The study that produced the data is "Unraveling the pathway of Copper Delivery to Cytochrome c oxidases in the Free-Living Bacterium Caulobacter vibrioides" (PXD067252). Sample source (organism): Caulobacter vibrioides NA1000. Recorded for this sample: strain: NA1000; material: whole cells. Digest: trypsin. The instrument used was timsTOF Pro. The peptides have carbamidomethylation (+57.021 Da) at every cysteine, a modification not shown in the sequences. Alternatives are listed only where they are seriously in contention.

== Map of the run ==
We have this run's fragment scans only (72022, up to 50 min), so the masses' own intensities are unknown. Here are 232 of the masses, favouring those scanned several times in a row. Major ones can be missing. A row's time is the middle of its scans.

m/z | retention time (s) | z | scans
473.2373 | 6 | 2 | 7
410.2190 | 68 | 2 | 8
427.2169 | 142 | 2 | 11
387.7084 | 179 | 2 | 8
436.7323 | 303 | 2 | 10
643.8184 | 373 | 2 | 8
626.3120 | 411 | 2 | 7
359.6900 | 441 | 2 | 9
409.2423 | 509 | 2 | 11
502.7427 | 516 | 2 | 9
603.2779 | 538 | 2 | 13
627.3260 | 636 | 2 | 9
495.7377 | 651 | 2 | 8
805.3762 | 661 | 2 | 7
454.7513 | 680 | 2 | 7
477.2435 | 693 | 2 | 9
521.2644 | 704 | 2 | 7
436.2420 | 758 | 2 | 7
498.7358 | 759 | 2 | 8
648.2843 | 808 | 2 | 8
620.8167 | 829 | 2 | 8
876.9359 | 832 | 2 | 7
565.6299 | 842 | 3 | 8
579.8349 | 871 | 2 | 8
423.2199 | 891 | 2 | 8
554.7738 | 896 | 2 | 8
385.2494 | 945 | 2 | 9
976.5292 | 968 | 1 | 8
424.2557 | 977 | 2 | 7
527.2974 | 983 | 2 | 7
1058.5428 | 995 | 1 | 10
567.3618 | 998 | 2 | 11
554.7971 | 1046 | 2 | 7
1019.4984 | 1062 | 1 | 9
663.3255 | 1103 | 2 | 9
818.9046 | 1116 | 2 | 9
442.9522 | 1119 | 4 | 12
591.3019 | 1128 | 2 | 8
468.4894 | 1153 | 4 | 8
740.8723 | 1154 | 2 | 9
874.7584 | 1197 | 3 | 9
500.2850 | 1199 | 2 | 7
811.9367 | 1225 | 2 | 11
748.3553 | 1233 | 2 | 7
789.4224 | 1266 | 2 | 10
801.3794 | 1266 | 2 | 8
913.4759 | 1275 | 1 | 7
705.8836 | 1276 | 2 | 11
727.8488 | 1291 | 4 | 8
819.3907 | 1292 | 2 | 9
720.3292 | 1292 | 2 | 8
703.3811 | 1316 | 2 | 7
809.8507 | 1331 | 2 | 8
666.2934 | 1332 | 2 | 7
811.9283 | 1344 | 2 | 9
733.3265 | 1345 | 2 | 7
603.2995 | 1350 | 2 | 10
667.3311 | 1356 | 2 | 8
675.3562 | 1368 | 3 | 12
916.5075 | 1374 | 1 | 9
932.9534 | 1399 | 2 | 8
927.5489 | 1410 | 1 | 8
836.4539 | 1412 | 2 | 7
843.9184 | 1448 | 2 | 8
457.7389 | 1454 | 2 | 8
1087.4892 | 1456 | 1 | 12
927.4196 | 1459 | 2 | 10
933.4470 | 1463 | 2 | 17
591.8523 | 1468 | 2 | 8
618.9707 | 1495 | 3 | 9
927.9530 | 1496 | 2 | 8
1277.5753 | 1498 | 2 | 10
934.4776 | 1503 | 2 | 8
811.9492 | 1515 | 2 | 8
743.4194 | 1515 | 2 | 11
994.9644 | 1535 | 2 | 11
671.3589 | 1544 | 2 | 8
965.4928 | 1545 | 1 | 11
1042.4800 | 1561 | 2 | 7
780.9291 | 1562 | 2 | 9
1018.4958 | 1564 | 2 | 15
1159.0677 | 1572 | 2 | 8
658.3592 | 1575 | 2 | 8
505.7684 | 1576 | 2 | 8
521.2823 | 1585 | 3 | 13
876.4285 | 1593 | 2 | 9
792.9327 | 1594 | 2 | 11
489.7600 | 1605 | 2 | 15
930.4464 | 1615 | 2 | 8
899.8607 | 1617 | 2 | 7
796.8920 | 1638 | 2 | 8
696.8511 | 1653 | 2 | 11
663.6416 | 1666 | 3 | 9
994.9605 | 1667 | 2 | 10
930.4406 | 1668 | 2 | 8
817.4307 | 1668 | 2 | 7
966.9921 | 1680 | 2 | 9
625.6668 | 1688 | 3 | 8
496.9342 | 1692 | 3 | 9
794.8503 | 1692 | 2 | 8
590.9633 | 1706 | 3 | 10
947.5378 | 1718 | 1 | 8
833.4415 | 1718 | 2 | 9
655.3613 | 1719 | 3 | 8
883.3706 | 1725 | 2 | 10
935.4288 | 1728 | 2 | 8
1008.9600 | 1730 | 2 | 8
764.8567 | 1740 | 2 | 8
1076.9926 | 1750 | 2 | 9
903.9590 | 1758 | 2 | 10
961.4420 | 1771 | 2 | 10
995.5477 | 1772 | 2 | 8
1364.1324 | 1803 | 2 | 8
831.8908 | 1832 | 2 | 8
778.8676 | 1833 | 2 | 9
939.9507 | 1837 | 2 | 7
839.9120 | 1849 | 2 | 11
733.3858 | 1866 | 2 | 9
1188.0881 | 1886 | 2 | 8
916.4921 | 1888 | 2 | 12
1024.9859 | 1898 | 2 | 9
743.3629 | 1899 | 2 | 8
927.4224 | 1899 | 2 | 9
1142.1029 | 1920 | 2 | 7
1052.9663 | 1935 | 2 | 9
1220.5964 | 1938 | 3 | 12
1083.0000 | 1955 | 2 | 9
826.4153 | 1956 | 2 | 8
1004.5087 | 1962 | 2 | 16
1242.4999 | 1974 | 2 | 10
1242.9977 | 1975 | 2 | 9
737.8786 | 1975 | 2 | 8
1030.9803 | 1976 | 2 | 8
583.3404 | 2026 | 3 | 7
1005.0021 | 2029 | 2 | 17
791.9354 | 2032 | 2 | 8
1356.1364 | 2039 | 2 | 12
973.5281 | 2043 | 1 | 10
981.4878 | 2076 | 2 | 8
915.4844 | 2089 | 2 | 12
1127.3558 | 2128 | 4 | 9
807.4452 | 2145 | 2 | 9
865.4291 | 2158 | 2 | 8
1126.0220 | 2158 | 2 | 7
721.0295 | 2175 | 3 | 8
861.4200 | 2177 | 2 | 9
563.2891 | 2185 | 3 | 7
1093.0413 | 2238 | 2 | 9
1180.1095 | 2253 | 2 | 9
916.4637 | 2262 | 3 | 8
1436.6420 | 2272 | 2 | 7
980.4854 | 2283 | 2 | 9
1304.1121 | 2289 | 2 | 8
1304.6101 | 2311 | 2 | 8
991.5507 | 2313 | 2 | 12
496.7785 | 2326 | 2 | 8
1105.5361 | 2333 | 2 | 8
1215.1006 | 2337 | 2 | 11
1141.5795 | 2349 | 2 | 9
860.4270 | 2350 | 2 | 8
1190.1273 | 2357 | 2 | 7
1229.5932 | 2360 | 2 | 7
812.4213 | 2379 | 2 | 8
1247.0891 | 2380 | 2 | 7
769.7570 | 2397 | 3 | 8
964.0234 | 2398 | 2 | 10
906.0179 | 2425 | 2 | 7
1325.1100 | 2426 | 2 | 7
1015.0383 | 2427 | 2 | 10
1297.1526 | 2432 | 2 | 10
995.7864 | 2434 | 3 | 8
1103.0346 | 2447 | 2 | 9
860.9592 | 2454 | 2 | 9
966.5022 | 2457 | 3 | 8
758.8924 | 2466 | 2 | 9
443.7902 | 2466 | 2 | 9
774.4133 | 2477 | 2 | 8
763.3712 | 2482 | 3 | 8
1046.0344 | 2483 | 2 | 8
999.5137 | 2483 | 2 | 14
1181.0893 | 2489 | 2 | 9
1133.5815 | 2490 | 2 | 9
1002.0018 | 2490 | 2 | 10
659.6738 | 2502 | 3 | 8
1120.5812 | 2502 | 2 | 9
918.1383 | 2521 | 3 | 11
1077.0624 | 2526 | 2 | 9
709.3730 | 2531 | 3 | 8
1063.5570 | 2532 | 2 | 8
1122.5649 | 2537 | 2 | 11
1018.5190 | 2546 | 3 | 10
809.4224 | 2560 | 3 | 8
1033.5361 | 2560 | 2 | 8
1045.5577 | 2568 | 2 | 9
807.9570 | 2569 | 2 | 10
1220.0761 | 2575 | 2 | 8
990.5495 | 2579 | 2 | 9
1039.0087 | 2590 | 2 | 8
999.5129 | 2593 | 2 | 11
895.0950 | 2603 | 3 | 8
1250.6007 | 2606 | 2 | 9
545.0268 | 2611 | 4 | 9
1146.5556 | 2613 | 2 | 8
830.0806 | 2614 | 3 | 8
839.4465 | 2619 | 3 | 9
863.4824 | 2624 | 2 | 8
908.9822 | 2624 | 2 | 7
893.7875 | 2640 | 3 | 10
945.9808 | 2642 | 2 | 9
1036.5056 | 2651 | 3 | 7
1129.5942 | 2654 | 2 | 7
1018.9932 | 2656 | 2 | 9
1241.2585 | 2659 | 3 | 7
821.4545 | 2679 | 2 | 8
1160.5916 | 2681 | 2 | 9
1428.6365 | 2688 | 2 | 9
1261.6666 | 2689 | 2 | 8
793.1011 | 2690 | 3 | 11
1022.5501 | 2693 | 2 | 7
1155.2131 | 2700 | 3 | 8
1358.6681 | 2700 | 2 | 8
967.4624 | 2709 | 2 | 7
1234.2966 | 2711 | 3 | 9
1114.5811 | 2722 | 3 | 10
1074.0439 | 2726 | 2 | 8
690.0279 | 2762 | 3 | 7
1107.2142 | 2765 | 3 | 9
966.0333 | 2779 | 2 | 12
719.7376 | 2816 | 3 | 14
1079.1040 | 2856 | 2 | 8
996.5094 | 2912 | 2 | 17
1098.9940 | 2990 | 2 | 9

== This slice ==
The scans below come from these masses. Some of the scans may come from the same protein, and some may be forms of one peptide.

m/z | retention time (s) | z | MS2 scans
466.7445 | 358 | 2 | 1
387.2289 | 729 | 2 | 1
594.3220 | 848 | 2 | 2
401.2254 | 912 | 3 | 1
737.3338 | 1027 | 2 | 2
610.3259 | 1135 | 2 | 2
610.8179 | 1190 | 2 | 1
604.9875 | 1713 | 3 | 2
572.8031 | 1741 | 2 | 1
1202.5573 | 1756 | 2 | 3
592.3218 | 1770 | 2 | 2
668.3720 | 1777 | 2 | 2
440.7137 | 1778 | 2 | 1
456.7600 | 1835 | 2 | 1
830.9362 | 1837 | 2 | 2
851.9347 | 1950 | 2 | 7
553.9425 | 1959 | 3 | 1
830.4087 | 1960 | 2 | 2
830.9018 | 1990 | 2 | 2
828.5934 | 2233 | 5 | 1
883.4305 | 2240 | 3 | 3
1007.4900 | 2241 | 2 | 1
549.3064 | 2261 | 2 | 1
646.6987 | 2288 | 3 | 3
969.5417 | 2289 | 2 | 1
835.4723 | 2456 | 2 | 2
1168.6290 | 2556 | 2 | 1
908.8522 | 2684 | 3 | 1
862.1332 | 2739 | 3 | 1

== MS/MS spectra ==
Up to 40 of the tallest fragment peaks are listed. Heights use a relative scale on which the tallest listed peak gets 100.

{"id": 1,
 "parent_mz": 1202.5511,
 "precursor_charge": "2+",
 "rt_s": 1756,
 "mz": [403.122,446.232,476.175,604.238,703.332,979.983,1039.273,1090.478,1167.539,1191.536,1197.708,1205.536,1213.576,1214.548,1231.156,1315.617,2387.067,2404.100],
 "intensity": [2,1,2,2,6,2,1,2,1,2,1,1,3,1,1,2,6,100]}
Matches:
- AM(+15.99)EQQNGTTLTPDQAVEQGVDR, probable
From: Parvulin-like PPIase (CCNA_01971, A0A0H3C975)
What each peak is: precursor at 2404.100; y(6) at 703.332; y(11) at 1213.576; b(5) at 604.238; b(10) at 1090.478; b(11) at 1191.536; b(4) at 476.175; y(4) at 446.232

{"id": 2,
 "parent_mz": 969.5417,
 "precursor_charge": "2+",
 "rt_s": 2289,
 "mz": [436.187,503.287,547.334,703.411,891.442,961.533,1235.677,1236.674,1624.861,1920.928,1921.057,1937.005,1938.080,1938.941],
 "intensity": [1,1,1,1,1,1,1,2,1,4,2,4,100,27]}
Matches:
- LSIGGFKPADDTHLLVVR, uncertain
From: Phosphonates-binding protein (CCNA_00367, A0A0H3C4D8), if the peptide is right
What each peak is: precursor at 1938.080; y(11) M+1 at 1236.674; y(11) at 1235.677; y(15) at 1624.861; b(7) at 703.411

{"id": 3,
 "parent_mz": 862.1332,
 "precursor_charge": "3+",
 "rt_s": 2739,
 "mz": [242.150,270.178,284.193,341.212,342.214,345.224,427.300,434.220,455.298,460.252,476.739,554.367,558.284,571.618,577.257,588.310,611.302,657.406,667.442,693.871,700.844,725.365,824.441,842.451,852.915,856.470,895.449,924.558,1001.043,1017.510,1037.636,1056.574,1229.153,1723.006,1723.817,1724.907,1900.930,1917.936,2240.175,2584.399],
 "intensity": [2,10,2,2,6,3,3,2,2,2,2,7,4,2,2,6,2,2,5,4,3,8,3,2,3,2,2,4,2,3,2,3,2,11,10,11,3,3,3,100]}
Matches:
- KGGVIVIQEIFGLDQYVHQDVAR, secure
From: Carboxymethylenebutenolidase (CCNA_00511, A0A0H3C611)
What each peak is: precursor at 2584.399; y(6) at 725.365; b(6) at 554.367; b(4) at 342.214; y(5) at 588.310; y(9) 2+ at 558.284; b(9) at 924.558; y(12) 2+ at 700.844; b(20) at 2240.175; y(7) at 824.441; y(16)-NH3 at 1900.930; y(3) at 345.224; a(5) at 427.300; y(16) at 1917.936; y(15) 2+ at 895.449; y(4) at 460.252; b(5) at 455.298; b(10) at 1037.636

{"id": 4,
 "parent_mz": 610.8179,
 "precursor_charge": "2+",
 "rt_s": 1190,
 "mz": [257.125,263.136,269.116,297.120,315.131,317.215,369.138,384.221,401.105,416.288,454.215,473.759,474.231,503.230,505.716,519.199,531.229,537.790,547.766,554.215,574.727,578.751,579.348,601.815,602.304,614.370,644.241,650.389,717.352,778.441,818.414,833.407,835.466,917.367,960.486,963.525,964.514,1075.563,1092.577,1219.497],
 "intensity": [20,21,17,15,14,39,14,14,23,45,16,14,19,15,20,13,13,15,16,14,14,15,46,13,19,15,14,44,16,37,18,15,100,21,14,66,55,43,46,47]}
Matches:
- AGQQ(+0.98)GQAYVVAK, probable
From: Parvulin-like PPIase (CCNA_01971, A0A0H3C975)
What each peak is: y(8) at 835.466; y(9) at 964.514; y(5) at 579.348; y(10) at 1092.577; y(4) at 416.288; y(6) at 650.389; y(10)-NH3 at 1075.563; y(3) at 317.215; y(7) at 778.441; b(3) at 257.125; precursor-NH3 2+ at 602.304; internal GQQ(+0.98) at 315.131; b(4)-NH3 at 369.138; b(6)-NH3 at 554.215; precursor-H2O 2+ at 601.815

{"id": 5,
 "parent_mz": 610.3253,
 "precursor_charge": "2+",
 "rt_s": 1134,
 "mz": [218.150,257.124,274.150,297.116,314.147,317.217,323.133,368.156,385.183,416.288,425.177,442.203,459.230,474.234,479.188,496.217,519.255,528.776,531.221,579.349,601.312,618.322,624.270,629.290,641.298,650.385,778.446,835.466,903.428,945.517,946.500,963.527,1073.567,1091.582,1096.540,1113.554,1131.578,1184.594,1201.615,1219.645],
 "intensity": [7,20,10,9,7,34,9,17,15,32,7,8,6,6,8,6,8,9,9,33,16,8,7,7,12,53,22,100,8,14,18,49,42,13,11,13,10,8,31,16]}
Relative to scan 4, this peptide measures about 0.99 Da lighter. The peaks in common include that scan's b(3), y(3), y(4), y(5), y(6), y(7) and y(8). Shifted by that mass: scan 4's y(9) to 963.527, y(10) to 1091.582.
Matches:
- AGQQGQAYVVAK, secure
From: Parvulin-like PPIase (CCNA_01971, A0A0H3C975)
What each peak is: y(8) at 835.466; y(6) at 650.385; y(9) at 963.527; y(3) at 317.217; y(5) at 579.349; y(4) at 416.288; y(7) at 778.446; b(3) at 257.124; y(9)-NH3 at 946.500; b(4)-NH3 at 368.156; precursor at 1219.645; b(4) at 385.183; y(10) at 1091.582; b(7) at 641.298; y(11)-NH3 at 1131.578; b(9) at 903.428; b(5) at 442.203; b(5)-NH3 at 425.177; internal GQQ at 314.147; b(7)-NH3 at 624.270; y(2) at 218.150

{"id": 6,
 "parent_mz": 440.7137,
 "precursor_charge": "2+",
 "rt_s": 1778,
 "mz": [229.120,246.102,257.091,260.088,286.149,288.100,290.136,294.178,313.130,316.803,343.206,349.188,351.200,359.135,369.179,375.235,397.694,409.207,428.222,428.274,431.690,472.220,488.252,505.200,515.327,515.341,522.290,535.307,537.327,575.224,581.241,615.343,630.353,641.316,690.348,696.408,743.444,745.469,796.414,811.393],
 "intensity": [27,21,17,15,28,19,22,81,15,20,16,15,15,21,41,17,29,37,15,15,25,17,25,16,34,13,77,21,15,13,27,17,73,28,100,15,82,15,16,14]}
Matches:
- S(-18.01)MSAIDFK, favoured
- SMS(-18.01)AIDFK, outside chance
Too few site-determining ions to place the modification firmly.
From: Parvulin-like PPIase (CCNA_01971, A0A0H3C975)
What each peak is, taking the likeliest candidate: y(2) at 294.178; y(4) at 522.290; y(3) at 409.207; y(7)-NH3 2+ at 397.694; b(4) at 359.135; b(3) at 288.100; b(5) at 472.220; y(7) at 811.393

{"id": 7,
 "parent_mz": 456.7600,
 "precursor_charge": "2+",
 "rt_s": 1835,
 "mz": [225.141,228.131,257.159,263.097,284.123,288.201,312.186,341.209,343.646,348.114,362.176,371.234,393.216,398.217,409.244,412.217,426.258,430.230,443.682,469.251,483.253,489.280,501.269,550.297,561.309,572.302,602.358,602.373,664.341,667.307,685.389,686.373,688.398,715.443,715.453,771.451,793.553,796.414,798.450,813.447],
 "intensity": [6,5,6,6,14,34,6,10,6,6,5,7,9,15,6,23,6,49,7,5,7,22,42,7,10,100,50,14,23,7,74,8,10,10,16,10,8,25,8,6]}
Matches:
- VQIAAPDAK, secure
From: Parvulin-like PPIase (CCNA_01971, A0A0H3C975)
What each peak is: y(6) at 572.302; y(7) at 685.389; y(4) at 430.230; y(5) at 501.269; y(8)-NH3 at 796.414; y(4)-H2O at 412.217; y(8)-H2O 2+ at 398.217; internal APD at 284.123; y(5)-H2O at 483.253; y(8) at 813.447; b(2) at 228.131

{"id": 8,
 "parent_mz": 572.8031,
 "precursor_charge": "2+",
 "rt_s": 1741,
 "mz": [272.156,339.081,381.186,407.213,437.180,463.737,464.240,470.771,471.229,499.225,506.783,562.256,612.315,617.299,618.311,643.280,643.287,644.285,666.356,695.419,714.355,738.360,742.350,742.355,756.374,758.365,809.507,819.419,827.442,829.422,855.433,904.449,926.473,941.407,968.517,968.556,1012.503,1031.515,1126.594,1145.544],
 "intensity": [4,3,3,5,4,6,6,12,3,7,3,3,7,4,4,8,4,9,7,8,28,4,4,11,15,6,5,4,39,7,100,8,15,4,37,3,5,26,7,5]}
Matches:
- LPYTHSGVLAS, secure
From: D-alanine--D-alanine ligase (ddl, Q9A5A9)
What each peak is: b(8) at 855.433; a(8) at 827.442; b(9) at 968.517; y(10) at 1031.515; b(7) at 756.374; internal PYTHSG at 643.280; b(5) at 612.315; y(3)-H2O at 272.156; b(7)-H2O at 738.360; internal HSGV at 381.186

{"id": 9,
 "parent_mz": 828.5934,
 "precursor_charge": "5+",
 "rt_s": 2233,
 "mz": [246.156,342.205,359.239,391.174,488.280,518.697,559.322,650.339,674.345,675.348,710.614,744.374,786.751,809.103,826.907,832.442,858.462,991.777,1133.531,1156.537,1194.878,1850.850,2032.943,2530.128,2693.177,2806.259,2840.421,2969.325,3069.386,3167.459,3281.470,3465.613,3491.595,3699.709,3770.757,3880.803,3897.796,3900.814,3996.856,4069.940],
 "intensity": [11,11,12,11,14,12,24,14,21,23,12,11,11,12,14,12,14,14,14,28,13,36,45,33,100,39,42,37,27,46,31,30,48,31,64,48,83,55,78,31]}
Matches:
- AAVQAAHPEVPVYIYESSGHGFNNDGRPDSDLADAELAR, probable
From: Carboxymethylenebutenolidase (CCNA_00511, A0A0H3C611)
What each peak is: y(25) at 2693.177; y(36) at 3897.796; y(37) at 3996.856; y(36)-NH3 at 3880.803; y(19) at 2032.943; y(26) at 2806.259; y(27) at 2969.325; y(24) at 2530.128; b(31) at 3281.470; b(33) at 3465.613; y(5) at 559.322; y(6) at 674.345; y(8) at 858.462; y(4) at 488.280; y(3) at 359.239; y(2) at 246.156

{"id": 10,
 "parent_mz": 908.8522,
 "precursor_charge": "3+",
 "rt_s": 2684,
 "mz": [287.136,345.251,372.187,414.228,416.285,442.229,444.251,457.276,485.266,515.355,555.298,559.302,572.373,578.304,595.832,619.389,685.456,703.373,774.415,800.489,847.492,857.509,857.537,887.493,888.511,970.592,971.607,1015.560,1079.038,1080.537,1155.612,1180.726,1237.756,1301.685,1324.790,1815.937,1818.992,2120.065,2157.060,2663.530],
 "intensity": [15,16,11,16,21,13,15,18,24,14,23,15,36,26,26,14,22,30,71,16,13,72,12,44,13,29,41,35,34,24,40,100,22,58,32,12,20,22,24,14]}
Matches:
- KVADAAFALQTGQVSGPIIGDLGVAVVK, secure
From: Parvulin-like PPIase (CCNA_01971, A0A0H3C975)
What each peak is: y(12) at 1180.726; y(9) at 857.509; b(8) at 774.415; b(13) at 1301.685; b(9) at 887.493; b(12)-H2O at 1155.612; y(6) at 572.373; b(10) at 1015.560; y(14) at 1324.790; b(7) at 703.373; y(10) at 970.592; b(12)-H2O 2+ at 578.304; b(5) at 485.266; y(7) at 685.456; y(13) at 1237.756; y(4) at 416.285; a(5) at 457.276; b(4) at 414.228; y(3) at 345.251; y(8) at 800.489; internal QTG at 287.136; b(9) 2+ at 444.251; y(13) 2+ at 619.389; y(5) at 515.355; internal GQVS at 372.187

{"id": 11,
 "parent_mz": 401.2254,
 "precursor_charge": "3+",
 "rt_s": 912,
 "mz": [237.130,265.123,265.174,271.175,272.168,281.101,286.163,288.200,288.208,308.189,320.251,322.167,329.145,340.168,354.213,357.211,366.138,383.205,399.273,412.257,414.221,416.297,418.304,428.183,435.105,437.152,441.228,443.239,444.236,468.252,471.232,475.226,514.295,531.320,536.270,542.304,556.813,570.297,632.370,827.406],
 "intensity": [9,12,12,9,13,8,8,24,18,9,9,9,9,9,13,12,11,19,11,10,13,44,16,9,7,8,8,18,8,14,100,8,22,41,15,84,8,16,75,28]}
Matches:
- ARGEGVTDKIR, secure
From: Phosphonates-binding protein (CCNA_00367, A0A0H3C4D8)
What each peak is: b(5) at 471.232; a(6) at 542.304; y(5) at 632.370; y(3) at 416.297; y(4) at 531.320; y(2) at 288.200; y(4)-NH3 at 514.295; b(6) at 570.297; internal DKI at 357.211; y(3)-NH3 at 399.273; y(2)-NH3 at 271.175; y(10)-H2O 2+ at 556.813

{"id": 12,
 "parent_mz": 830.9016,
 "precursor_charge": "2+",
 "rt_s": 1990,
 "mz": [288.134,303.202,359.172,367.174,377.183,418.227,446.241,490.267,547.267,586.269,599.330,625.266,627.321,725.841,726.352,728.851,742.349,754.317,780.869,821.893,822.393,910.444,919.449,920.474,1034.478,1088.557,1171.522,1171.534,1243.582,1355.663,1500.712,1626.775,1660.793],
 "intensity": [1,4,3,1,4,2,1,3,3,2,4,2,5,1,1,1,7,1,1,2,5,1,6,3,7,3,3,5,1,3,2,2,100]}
Matches:
- GFTALHDPAGFEN(+0.98)GVK, secure
From: Carboxymethylenebutenolidase (CCNA_00511, A0A0H3C611)
What each peak is: precursor at 1660.793; b(7) at 742.349; y(10) at 1034.478; y(9) at 919.449; b(6) at 627.321; y(8) at 822.393; y(11) at 1171.534; b(4) at 377.183; y(3) at 303.202; a(6) at 599.330; b(4)-H2O at 359.172; y(5) at 547.267; b(5) at 490.267; y(13) at 1355.663; y(4) at 418.227; precursor-H2O 2+ at 821.893; y(11) 2+ at 586.269; b(9) at 910.444; b(3)-H2O at 288.134; y(14) 2+ at 728.851; b(12) at 1243.582

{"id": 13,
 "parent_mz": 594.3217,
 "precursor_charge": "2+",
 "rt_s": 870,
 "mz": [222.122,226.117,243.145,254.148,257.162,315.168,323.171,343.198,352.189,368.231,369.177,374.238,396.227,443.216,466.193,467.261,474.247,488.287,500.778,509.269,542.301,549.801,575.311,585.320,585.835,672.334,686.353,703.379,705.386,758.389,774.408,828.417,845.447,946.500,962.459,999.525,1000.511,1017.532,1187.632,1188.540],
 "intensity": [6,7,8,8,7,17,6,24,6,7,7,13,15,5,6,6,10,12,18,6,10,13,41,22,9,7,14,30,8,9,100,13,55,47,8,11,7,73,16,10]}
Matches:
- AVATAAQSNVQK, secure
From: Parvulin-like PPIase (CCNA_01971, A0A0H3C975)
What each peak is: y(7) at 774.408; y(10) at 1017.532; y(8) at 845.447; y(9) at 946.500; y(5) at 575.311; y(6) at 703.379; b(4) at 343.198; precursor-H2O 2+ at 585.320; internal ATAA at 315.168; precursor at 1187.632; b(5)-H2O at 396.227; y(6)-NH3 at 686.353; y(11)-H2O 2+ at 549.801; y(8)-NH3 at 828.417; y(3) at 374.238; y(4) at 488.287; y(10)-H2O at 999.525; y(2)-H2O at 257.162; y(10)-NH3 at 1000.511; b(6)-H2O at 467.261; y(6) 2+ at 352.189; y(10) 2+ at 509.269

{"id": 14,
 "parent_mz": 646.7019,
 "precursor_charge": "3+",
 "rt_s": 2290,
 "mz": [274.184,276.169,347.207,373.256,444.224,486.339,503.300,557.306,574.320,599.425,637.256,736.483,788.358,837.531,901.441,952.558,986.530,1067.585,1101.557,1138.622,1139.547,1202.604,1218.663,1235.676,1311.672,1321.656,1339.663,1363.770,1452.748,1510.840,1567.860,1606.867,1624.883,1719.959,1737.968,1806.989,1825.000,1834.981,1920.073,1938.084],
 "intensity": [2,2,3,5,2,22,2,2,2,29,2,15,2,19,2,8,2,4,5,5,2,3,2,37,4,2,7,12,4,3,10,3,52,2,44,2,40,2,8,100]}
Matches:
- LSIGGFKPADDTHLLVVR, probable
From: Phosphonates-binding protein (CCNA_00367, A0A0H3C4D8)
What each peak is: precursor at 1938.084; y(15) at 1624.883; y(16) at 1737.968; y(17) at 1825.000; y(11) at 1235.676; y(5) at 599.425; y(4) at 486.339; y(7) at 837.531; y(6) at 736.483; y(12) at 1363.770; y(14) at 1567.860; y(8) at 952.558; b(13) at 1339.663; y(3) at 373.256; y(10) at 1138.622; b(11) at 1101.557; a(13) at 1311.672; b(14) at 1452.748; y(9) at 1067.585; b(12) at 1202.604; y(13) at 1510.840; y(15)-H2O at 1606.867; y(17)-H2O at 1806.989; y(16)-H2O at 1719.959; internal FK at 276.169; b(13)-H2O at 1321.656; b(10) at 986.530; b(6)-H2O at 557.306; y(2) at 274.184; internal PADDTH at 637.256

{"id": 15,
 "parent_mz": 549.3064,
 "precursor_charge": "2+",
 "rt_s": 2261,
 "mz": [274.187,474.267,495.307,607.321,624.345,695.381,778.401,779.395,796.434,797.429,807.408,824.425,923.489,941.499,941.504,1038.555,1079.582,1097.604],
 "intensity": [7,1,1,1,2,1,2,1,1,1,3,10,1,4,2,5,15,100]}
Matches:
- RPQIEAEVR, secure
From: Parvulin-like PPIase (CCNA_01971, A0A0H3C975)
What each peak is: precursor at 1097.604; b(7) at 824.425; y(2) at 274.187; b(5) at 624.345; y(8) at 941.504; b(6) at 695.381; b(8) at 923.489; a(7) at 796.434; y(4) at 474.267; b(5)-NH3 at 607.321; b(4) at 495.307

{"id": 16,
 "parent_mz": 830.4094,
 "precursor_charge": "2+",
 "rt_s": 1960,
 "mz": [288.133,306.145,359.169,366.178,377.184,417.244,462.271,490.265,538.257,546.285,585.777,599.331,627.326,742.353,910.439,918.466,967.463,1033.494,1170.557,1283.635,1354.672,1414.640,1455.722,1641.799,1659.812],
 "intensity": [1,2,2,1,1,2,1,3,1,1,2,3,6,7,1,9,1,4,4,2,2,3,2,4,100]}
Against scan 12, this peptide measures about 0.98 Da lighter. Shared peaks include scan 12's b(4), b(5), b(6), b(7) and b(9). Shifted by that mass: that scan's y(4) to 417.244, y(5) to 546.285, y(9) to 918.466, y(10) to 1033.494, y(11) to 1170.557.
Matches:
- GFTALHDPAGFENGVK, secure
From: Carboxymethylenebutenolidase (CCNA_00511, A0A0H3C611)
What each peak is: precursor at 1659.812; y(9) at 918.466; b(7) at 742.353; b(6) at 627.326; y(11) at 1170.557; y(10) at 1033.494; b(5) at 490.265; b(14) at 1414.640; a(6) at 599.331; y(4) at 417.244; y(14) at 1455.722; y(11) 2+ at 585.777; y(13) at 1354.672; y(12) at 1283.635; b(3) at 306.145; b(4)-H2O at 359.169; a(5) at 462.271; b(4) at 377.184; b(3)-H2O at 288.133; b(9) at 910.439; internal LHD at 366.178; y(5) at 546.285; b(10) at 967.463

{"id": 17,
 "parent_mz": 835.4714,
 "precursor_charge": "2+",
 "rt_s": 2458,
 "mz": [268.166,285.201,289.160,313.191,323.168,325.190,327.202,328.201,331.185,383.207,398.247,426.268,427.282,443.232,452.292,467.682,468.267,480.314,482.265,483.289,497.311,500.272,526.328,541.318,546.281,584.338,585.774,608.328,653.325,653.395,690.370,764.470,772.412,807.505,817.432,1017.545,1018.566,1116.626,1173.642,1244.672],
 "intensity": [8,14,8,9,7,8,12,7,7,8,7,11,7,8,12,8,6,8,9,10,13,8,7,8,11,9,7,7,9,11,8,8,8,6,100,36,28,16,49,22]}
Matches:
- AVLAAAGVTVPGGGLFNR, probable
From: D-alanine--D-alanine ligase (ddl, Q9A5A9)
What each peak is: y(8) at 817.432; y(12) at 1173.642; y(10) at 1017.545; y(13) at 1244.672; y(11) at 1116.626; b(6) at 497.311; internal LAAA at 327.202; b(5) at 426.268; b(8) at 653.395; y(2) at 289.160; y(10)-H2O 2+ at 500.272

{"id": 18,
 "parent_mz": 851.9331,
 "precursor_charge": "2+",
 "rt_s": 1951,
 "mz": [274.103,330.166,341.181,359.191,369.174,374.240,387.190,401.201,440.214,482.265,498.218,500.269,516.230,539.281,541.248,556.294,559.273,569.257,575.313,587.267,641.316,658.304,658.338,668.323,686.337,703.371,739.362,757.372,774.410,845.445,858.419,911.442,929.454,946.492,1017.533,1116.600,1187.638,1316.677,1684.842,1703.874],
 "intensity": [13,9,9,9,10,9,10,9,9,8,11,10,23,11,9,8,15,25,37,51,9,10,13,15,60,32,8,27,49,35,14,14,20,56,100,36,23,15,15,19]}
Compared with scan 13, the neutral mass is about 515.22 Da heavier. Recurring here: that scan's y(3), y(5), y(6), y(7), y(8), y(9) and y(10). Moved by the same mass: scan 13's b(4) to 858.419 (b(9) here).
Matches:
- GESLEAVATAAQSNVQK, secure
From: Parvulin-like PPIase (CCNA_01971, A0A0H3C975)
What each peak is: y(10) at 1017.533; b(7) at 686.337; y(9) at 946.492; b(6) at 587.267; y(7) at 774.410; y(5) at 575.313; y(11) at 1116.600; y(8) at 845.445; y(6) at 703.371; b(8) at 757.372; b(6)-H2O at 569.257; b(5) at 516.230; y(12) at 1187.638; b(10) at 929.454; y(13) at 1316.677; a(6) at 559.273; b(7)-H2O at 668.323; b(10)-H2O at 911.442; b(9) at 858.419; a(7) at 658.338; b(3) at 274.103; b(5)-H2O at 498.218; b(4) at 387.190; b(4)-H2O at 369.174; y(10)-H2O 2+ at 500.269; internal ESL at 330.166; y(3) at 374.240; internal SLEA at 401.201; a(4) at 359.191; b(8)-H2O at 739.362

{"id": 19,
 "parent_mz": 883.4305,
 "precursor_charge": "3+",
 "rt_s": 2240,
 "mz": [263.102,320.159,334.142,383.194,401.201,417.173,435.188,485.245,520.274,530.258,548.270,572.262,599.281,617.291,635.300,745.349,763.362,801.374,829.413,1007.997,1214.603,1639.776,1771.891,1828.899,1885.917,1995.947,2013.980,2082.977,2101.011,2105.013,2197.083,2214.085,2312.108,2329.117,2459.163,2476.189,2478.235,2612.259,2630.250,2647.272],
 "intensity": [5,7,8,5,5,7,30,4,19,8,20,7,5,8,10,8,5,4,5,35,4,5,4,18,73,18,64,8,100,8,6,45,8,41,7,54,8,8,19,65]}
Matches:
- TAFDLSQGGESELVEAGKGEYYAVK, probable
From: Parvulin-like PPIase (CCNA_01971, A0A0H3C975)
What each peak is: y(20) at 2101.011; y(18) at 1885.917; y(19) at 2013.980; y(23) at 2476.189; y(21) at 2214.085; y(22) at 2329.117; b(4) at 435.188; b(5) at 548.270; a(5) at 520.274; y(17) at 1828.899; y(19)-H2O at 1995.947; b(6) at 635.300; y(20)-H2O at 2082.977; b(7)-H2O at 745.349; b(5)-H2O at 530.258; y(22)-NH3 at 2312.108; internal AFD at 334.142; b(6)-H2O at 617.291; b(4)-H2O at 417.173; y(23)-NH3 at 2459.163; b(3) at 320.159; y(21)-NH3 at 2197.083; b(7) at 763.362; internal FD at 263.102; y(7) at 829.413; y(16) at 1771.891; y(11) at 1214.603

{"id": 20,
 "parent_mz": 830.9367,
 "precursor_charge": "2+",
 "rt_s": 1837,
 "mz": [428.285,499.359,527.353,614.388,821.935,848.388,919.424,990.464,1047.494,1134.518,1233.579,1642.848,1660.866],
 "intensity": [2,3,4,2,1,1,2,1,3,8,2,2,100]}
Matches:
- KVSLVSGAACAEALER, probable
From: D-alanine--D-alanine ligase (ddl, Q9A5A9)
What each peak is: precursor at 1660.866; y(11) at 1134.518; b(5) at 527.353; a(5) at 499.359; y(10) at 1047.494; b(6) at 614.388; y(8) at 919.424; b(4) at 428.285; y(12) at 1233.579; y(7) at 848.388; y(9) at 990.464; precursor-H2O 2+ at 821.935

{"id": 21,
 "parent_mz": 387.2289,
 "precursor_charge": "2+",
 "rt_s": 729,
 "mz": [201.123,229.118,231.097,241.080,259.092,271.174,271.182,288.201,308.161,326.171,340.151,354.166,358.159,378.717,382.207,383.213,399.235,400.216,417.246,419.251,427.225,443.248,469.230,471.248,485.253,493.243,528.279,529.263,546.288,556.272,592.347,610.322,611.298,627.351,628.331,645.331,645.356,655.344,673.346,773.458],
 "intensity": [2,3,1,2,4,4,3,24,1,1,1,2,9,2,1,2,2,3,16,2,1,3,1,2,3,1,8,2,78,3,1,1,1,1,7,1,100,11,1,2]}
Matches: unidentified

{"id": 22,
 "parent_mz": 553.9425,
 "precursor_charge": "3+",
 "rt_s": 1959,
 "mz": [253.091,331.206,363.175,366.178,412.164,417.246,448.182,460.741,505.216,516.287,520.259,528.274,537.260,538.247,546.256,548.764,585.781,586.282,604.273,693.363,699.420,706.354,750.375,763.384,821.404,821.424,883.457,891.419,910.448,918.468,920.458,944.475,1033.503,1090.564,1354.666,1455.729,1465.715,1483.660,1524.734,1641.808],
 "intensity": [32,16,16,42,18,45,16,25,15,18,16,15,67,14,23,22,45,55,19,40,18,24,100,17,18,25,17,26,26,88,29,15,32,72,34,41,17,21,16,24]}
The same neutral mass as scan 16, in a different charge state and at about the same time. Shared peaks include scan 16's b(9), y(4), y(9), y(10), y(11) 2+, y(13) and y(14).
Matches:
- GFTALHDPAGFENGVK, secure
From: Carboxymethylenebutenolidase (CCNA_00511, A0A0H3C611)
What each peak is: y(7) at 750.375; y(9) at 918.468; y(11) 2+ M+1 at 586.282; y(4) at 417.246; y(11) 2+ at 585.781; internal LHD at 366.178; y(14) at 1455.729; y(6) at 693.363; y(13) at 1354.666; y(10) at 1033.503; b(9) at 910.448; y(8) at 821.424; b(11)-H2O 2+ at 548.764; b(8)-H2O at 821.404; internal GFEN at 448.182; y(5)-H2O at 528.274

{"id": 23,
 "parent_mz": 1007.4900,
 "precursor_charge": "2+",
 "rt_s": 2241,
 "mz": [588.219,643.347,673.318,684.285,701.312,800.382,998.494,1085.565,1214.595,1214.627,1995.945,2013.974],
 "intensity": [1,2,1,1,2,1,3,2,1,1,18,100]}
Matches:
- QGGESELVEAGKGEYYAVK, probable
From: Parvulin-like PPIase (CCNA_01971, A0A0H3C975)
What each peak is: precursor at 2013.974; precursor-H2O 2+ at 998.494; y(5) at 643.347; b(7) at 701.312; y(10) at 1085.565; a(7) at 673.318; b(7)-NH3 at 684.285; b(8) at 800.382

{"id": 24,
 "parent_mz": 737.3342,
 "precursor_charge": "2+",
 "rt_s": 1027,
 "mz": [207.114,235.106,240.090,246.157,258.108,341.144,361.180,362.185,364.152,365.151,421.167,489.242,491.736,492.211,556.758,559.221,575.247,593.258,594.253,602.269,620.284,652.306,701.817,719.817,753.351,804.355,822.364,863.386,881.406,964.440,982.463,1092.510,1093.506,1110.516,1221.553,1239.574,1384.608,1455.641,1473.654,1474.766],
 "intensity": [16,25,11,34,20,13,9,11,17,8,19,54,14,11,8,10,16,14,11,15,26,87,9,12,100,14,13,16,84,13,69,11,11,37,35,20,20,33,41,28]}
Matches:
- AYEQTQTYQDAR, secure
From: Parvulin-like PPIase (CCNA_01971, A0A0H3C975)
What each peak is: y(6) at 753.351; y(5) at 652.306; y(7) at 881.406; y(8) at 982.463; y(4) at 489.242; precursor at 1473.654; y(9) at 1110.516; y(10)-H2O at 1221.553; y(2) at 246.157; y(10) 2+ at 620.284; b(2) at 235.106; y(10) at 1239.574; y(11)-H2O at 1384.608; internal EQ at 258.108; b(3) at 364.152; a(2) at 207.114; b(5)-H2O at 575.247; b(5) at 593.258; y(8) 2+ at 491.736; b(7)-H2O at 804.355; y(8)-H2O at 964.440; b(7) at 822.364; b(4) at 492.211; y(9)-NH3 at 1093.506; y(9)-H2O at 1092.510; y(3) at 361.180; y(11) 2+ at 701.817

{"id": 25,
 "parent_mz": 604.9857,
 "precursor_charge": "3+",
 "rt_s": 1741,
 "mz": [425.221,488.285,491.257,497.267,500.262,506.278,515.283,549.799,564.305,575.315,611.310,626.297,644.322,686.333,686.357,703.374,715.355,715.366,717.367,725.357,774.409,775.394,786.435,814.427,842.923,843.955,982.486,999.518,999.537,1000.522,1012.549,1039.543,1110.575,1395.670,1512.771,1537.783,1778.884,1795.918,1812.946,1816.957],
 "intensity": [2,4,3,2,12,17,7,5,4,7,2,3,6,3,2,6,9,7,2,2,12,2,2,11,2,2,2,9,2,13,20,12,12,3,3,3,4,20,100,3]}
Relative to scan 18, this peptide measures about 110.08 Da heavier. The peaks in common include that scan's y(5), y(6) and y(7). Shifted by that mass: scan 18's b(10) to 1039.543 (b(11) here).
Matches:
- KGESLEAVAT(-18.01)AAQSNVQK, probable
From: Parvulin-like PPIase (CCNA_01971, A0A0H3C975)
What each peak is: precursor at 1812.946; b(11) at 1039.543; b(12) at 1110.575; y(10) 2+ at 500.262; y(7) at 774.409; b(8) at 814.427; y(10) at 999.518; y(5) at 575.315; b(5) at 515.283; b(7) at 715.366; b(6) at 644.322; y(6) at 703.374; y(11) 2+ at 549.799; y(4) at 488.285; y(10)-H2O 2+ at 491.257; y(6)-NH3 at 686.357; y(10)-NH3 at 982.486; b(13)-NH3 2+ at 611.310; a(8) at 786.435; y(17) 2+ at 842.923; b(5)-H2O at 497.267

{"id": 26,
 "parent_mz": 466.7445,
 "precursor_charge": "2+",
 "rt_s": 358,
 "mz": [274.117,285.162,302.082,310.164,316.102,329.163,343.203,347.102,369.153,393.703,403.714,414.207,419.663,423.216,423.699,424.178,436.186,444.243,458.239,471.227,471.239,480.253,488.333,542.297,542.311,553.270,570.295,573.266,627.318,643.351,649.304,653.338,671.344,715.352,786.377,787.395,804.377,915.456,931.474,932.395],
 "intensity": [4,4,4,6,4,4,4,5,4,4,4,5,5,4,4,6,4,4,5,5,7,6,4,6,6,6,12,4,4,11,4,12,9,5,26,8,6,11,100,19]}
Matches:
- ARGEGVTDK, secure
From: Phosphonates-binding protein (CCNA_00367, A0A0H3C4D8)
What each peak is: b(8) at 786.377; b(7)-H2O at 653.338; b(6) at 570.295; a(7) at 643.351; b(7) at 671.344; b(6)-NH3 at 553.270; a(6) at 542.297; b(5) at 471.227; b(4) at 414.207; y(4)-H2O at 444.243; b(3) at 285.162

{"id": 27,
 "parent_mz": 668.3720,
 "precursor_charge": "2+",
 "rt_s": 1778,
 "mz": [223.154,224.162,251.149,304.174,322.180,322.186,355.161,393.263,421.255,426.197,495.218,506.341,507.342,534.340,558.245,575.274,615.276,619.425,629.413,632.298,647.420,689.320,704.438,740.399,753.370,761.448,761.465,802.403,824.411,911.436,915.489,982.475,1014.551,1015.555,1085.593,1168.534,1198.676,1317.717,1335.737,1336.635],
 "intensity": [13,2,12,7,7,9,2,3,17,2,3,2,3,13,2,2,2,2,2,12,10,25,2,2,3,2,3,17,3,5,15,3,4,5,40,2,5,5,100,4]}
Matches:
- HIAVLLGGPSSER, secure
From: D-alanine--D-alanine ligase (ddl, Q9A5A9)
What each peak is: precursor at 1335.737; y(11) at 1085.593; y(7) at 689.320; y(8) at 802.403; b(4) at 421.255; y(9) at 915.489; b(5) at 534.340; a(2) at 223.154; b(2) at 251.149; y(6) at 632.298; b(6) at 647.420; b(3) at 322.186; b(3)-H2O at 304.174; y(12) at 1198.676; y(10) M+1 at 1015.555; y(10) at 1014.551; a(4) at 393.263; b(8) at 761.465; y(5) at 575.274; b(7) at 704.438; y(5)-NH3 at 558.245; a(5) at 506.341; b(6)-H2O at 629.413; y(6)-NH3 at 615.276; a(6) at 619.425
Likely interfering peptide: APDAASAAAYAAMR (2+), giving b(4) at 355.161; b(5) at 426.197; y(7) at 753.370; y(8) at 824.411; y(9) at 911.436; y(10) at 982.475; y(12) at 1168.534

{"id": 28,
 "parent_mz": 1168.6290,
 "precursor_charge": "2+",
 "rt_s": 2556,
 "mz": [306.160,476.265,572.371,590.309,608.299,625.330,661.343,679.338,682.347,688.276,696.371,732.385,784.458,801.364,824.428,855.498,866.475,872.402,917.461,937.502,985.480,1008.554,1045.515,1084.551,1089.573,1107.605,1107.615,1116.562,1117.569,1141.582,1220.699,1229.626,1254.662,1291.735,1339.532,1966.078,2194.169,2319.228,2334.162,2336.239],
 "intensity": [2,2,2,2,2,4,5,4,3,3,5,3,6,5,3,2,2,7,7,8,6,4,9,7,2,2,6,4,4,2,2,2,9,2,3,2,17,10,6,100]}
Matches:
- AAPTANVAQIAVLAQGQAANGLMR, secure
From: Parvulin-like PPIase (CCNA_01971, A0A0H3C975)
What each peak is: precursor at 2336.239; y(22) at 2194.169; y(10) at 1045.515; b(10) at 937.502; y(9) at 917.461; b(12) at 1107.615; b(8) at 696.371; y(6) at 661.343; b(11) at 1008.554; y(11) M+1 at 1117.569; y(11) at 1116.562; b(7) at 625.330; b(8)-NH3 at 679.338; y(7) at 732.385; b(9) at 824.428; b(13) at 1220.699; b(7)-NH3 at 608.299; y(12) at 1229.626; y(2) at 306.160; y(4) at 476.265; y(5) at 590.309; b(14) at 1291.735
Likely interfering peptide: VSADEDAIALVGVDQAPDAGLLAK (2+), giving b(7) at 688.276; y(8) at 784.458; b(8) at 801.364; y(9) at 855.498; b(9) at 872.402; b(10) at 985.480; b(11) at 1084.551; y(13) at 1254.662

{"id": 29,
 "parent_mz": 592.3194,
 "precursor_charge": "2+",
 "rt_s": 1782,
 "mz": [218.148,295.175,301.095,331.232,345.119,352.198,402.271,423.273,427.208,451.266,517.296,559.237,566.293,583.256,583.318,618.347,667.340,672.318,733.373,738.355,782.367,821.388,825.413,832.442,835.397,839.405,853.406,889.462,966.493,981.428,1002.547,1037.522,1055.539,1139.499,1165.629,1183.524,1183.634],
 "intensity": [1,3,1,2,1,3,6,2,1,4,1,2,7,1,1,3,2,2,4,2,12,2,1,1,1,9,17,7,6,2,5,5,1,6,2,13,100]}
Matches: no confident match

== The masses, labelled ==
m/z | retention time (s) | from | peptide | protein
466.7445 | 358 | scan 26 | ARGEGVTDK | Phosphonates-binding protein (A0A0H3C4D8)
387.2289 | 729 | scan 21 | no label | -
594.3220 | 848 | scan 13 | AVATAAQSNVQK | Parvulin-like PPIase (A0A0H3C975)
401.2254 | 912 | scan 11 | ARGEGVTDKIR | Phosphonates-binding protein (A0A0H3C4D8)
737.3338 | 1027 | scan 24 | AYEQTQTYQDAR | Parvulin-like PPIase (A0A0H3C975)
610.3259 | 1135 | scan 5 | AGQQGQAYVVAK | Parvulin-like PPIase (A0A0H3C975)
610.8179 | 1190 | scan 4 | AGQQ(+0.98)GQAYVVAK | Parvulin-like PPIase (A0A0H3C975)
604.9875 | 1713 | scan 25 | KGESLEAVAT(-18.01)AAQSNVQK | Parvulin-like PPIase (A0A0H3C975)
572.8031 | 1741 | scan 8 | LPYTHSGVLAS | ddl
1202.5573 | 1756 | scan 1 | AM(+15.99)EQQNGTTLTPDQAVEQGVDR | Parvulin-like PPIase (A0A0H3C975)
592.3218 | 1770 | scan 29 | no label | -
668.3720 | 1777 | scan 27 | HIAVLLGGPSSER | ddl
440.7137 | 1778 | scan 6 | S(-18.01)MSAIDFK (site uncertain) | Parvulin-like PPIase (A0A0H3C975)
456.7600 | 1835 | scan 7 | VQIAAPDAK | Parvulin-like PPIase (A0A0H3C975)
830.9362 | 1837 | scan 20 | KVSLVSGAACAEALER | ddl
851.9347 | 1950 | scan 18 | GESLEAVATAAQSNVQK | Parvulin-like PPIase (A0A0H3C975)
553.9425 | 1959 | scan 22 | GFTALHDPAGFENGVK | Carboxymethylenebutenolidase (A0A0H3C611)
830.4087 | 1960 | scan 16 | GFTALHDPAGFENGVK | Carboxymethylenebutenolidase (A0A0H3C611)
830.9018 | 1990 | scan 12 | GFTALHDPAGFEN(+0.98)GVK | Carboxymethylenebutenolidase (A0A0H3C611)
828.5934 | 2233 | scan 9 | AAVQAAHPEVPVYIYESSGHGFNNDGRPDSDLADAELAR | Carboxymethylenebutenolidase (A0A0H3C611)
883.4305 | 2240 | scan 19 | TAFDLSQGGESELVEAGKGEYYAVK | Parvulin-like PPIase (A0A0H3C975)
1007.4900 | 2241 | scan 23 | QGGESELVEAGKGEYYAVK | Parvulin-like PPIase (A0A0H3C975)
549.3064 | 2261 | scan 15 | RPQIEAEVR | Parvulin-like PPIase (A0A0H3C975)
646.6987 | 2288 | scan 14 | LSIGGFKPADDTHLLVVR | Phosphonates-binding protein (A0A0H3C4D8)
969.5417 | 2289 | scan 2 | LSIGGFKPADDTHLLVVR (uncertain) | Phosphonates-binding protein (A0A0H3C4D8), if the peptide is right
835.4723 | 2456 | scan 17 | AVLAAAGVTVPGGGLFNR | ddl
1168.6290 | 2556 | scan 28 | AAPTANVAQIAVLAQGQAANGLMR | Parvulin-like PPIase (A0A0H3C975)
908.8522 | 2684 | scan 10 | KVADAAFALQTGQVSGPIIGDLGVAVVK | Parvulin-like PPIase (A0A0H3C975)
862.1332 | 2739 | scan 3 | KGGVIVIQEIFGLDQYVHQDVAR | Carboxymethylenebutenolidase (A0A0H3C611)

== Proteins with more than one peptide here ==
- Scans 1, 4, 5, 6, 7, 10, 13, 15, 18, 19, 23, 24, 25 and 28: 13 peptides of Parvulin-like PPIase (CCNA_01971, A0A0H3C975). These scans cover residues 49-56, 65-86, 280-288, 329-356, 372-380, 388-399, 444-468, 513-530, 567-578 and 584-607 of its 654 residues.
- Scans 3, 9, 12, 16 and 22: 3 peptides of Carboxymethylenebutenolidase (CCNA_00511, A0A0H3C611). These scans cover residues 28-50, 70-85 and 175-213 of its 226 residues.
- Scans 8, 17, 20 and 27: 4 peptides of D-alanine--D-alanine ligase (ddl, Q9A5A9). These scans cover residues 15-43, 92-102 and 113-130 of its 324 residues.
- Scans 11, 14 and 26: 3 peptides of Phosphonates-binding protein (CCNA_00367, A0A0H3C4D8). These scans cover residues 213-223 and 275-292 of its 341 residues. Scan 2 may belong here too.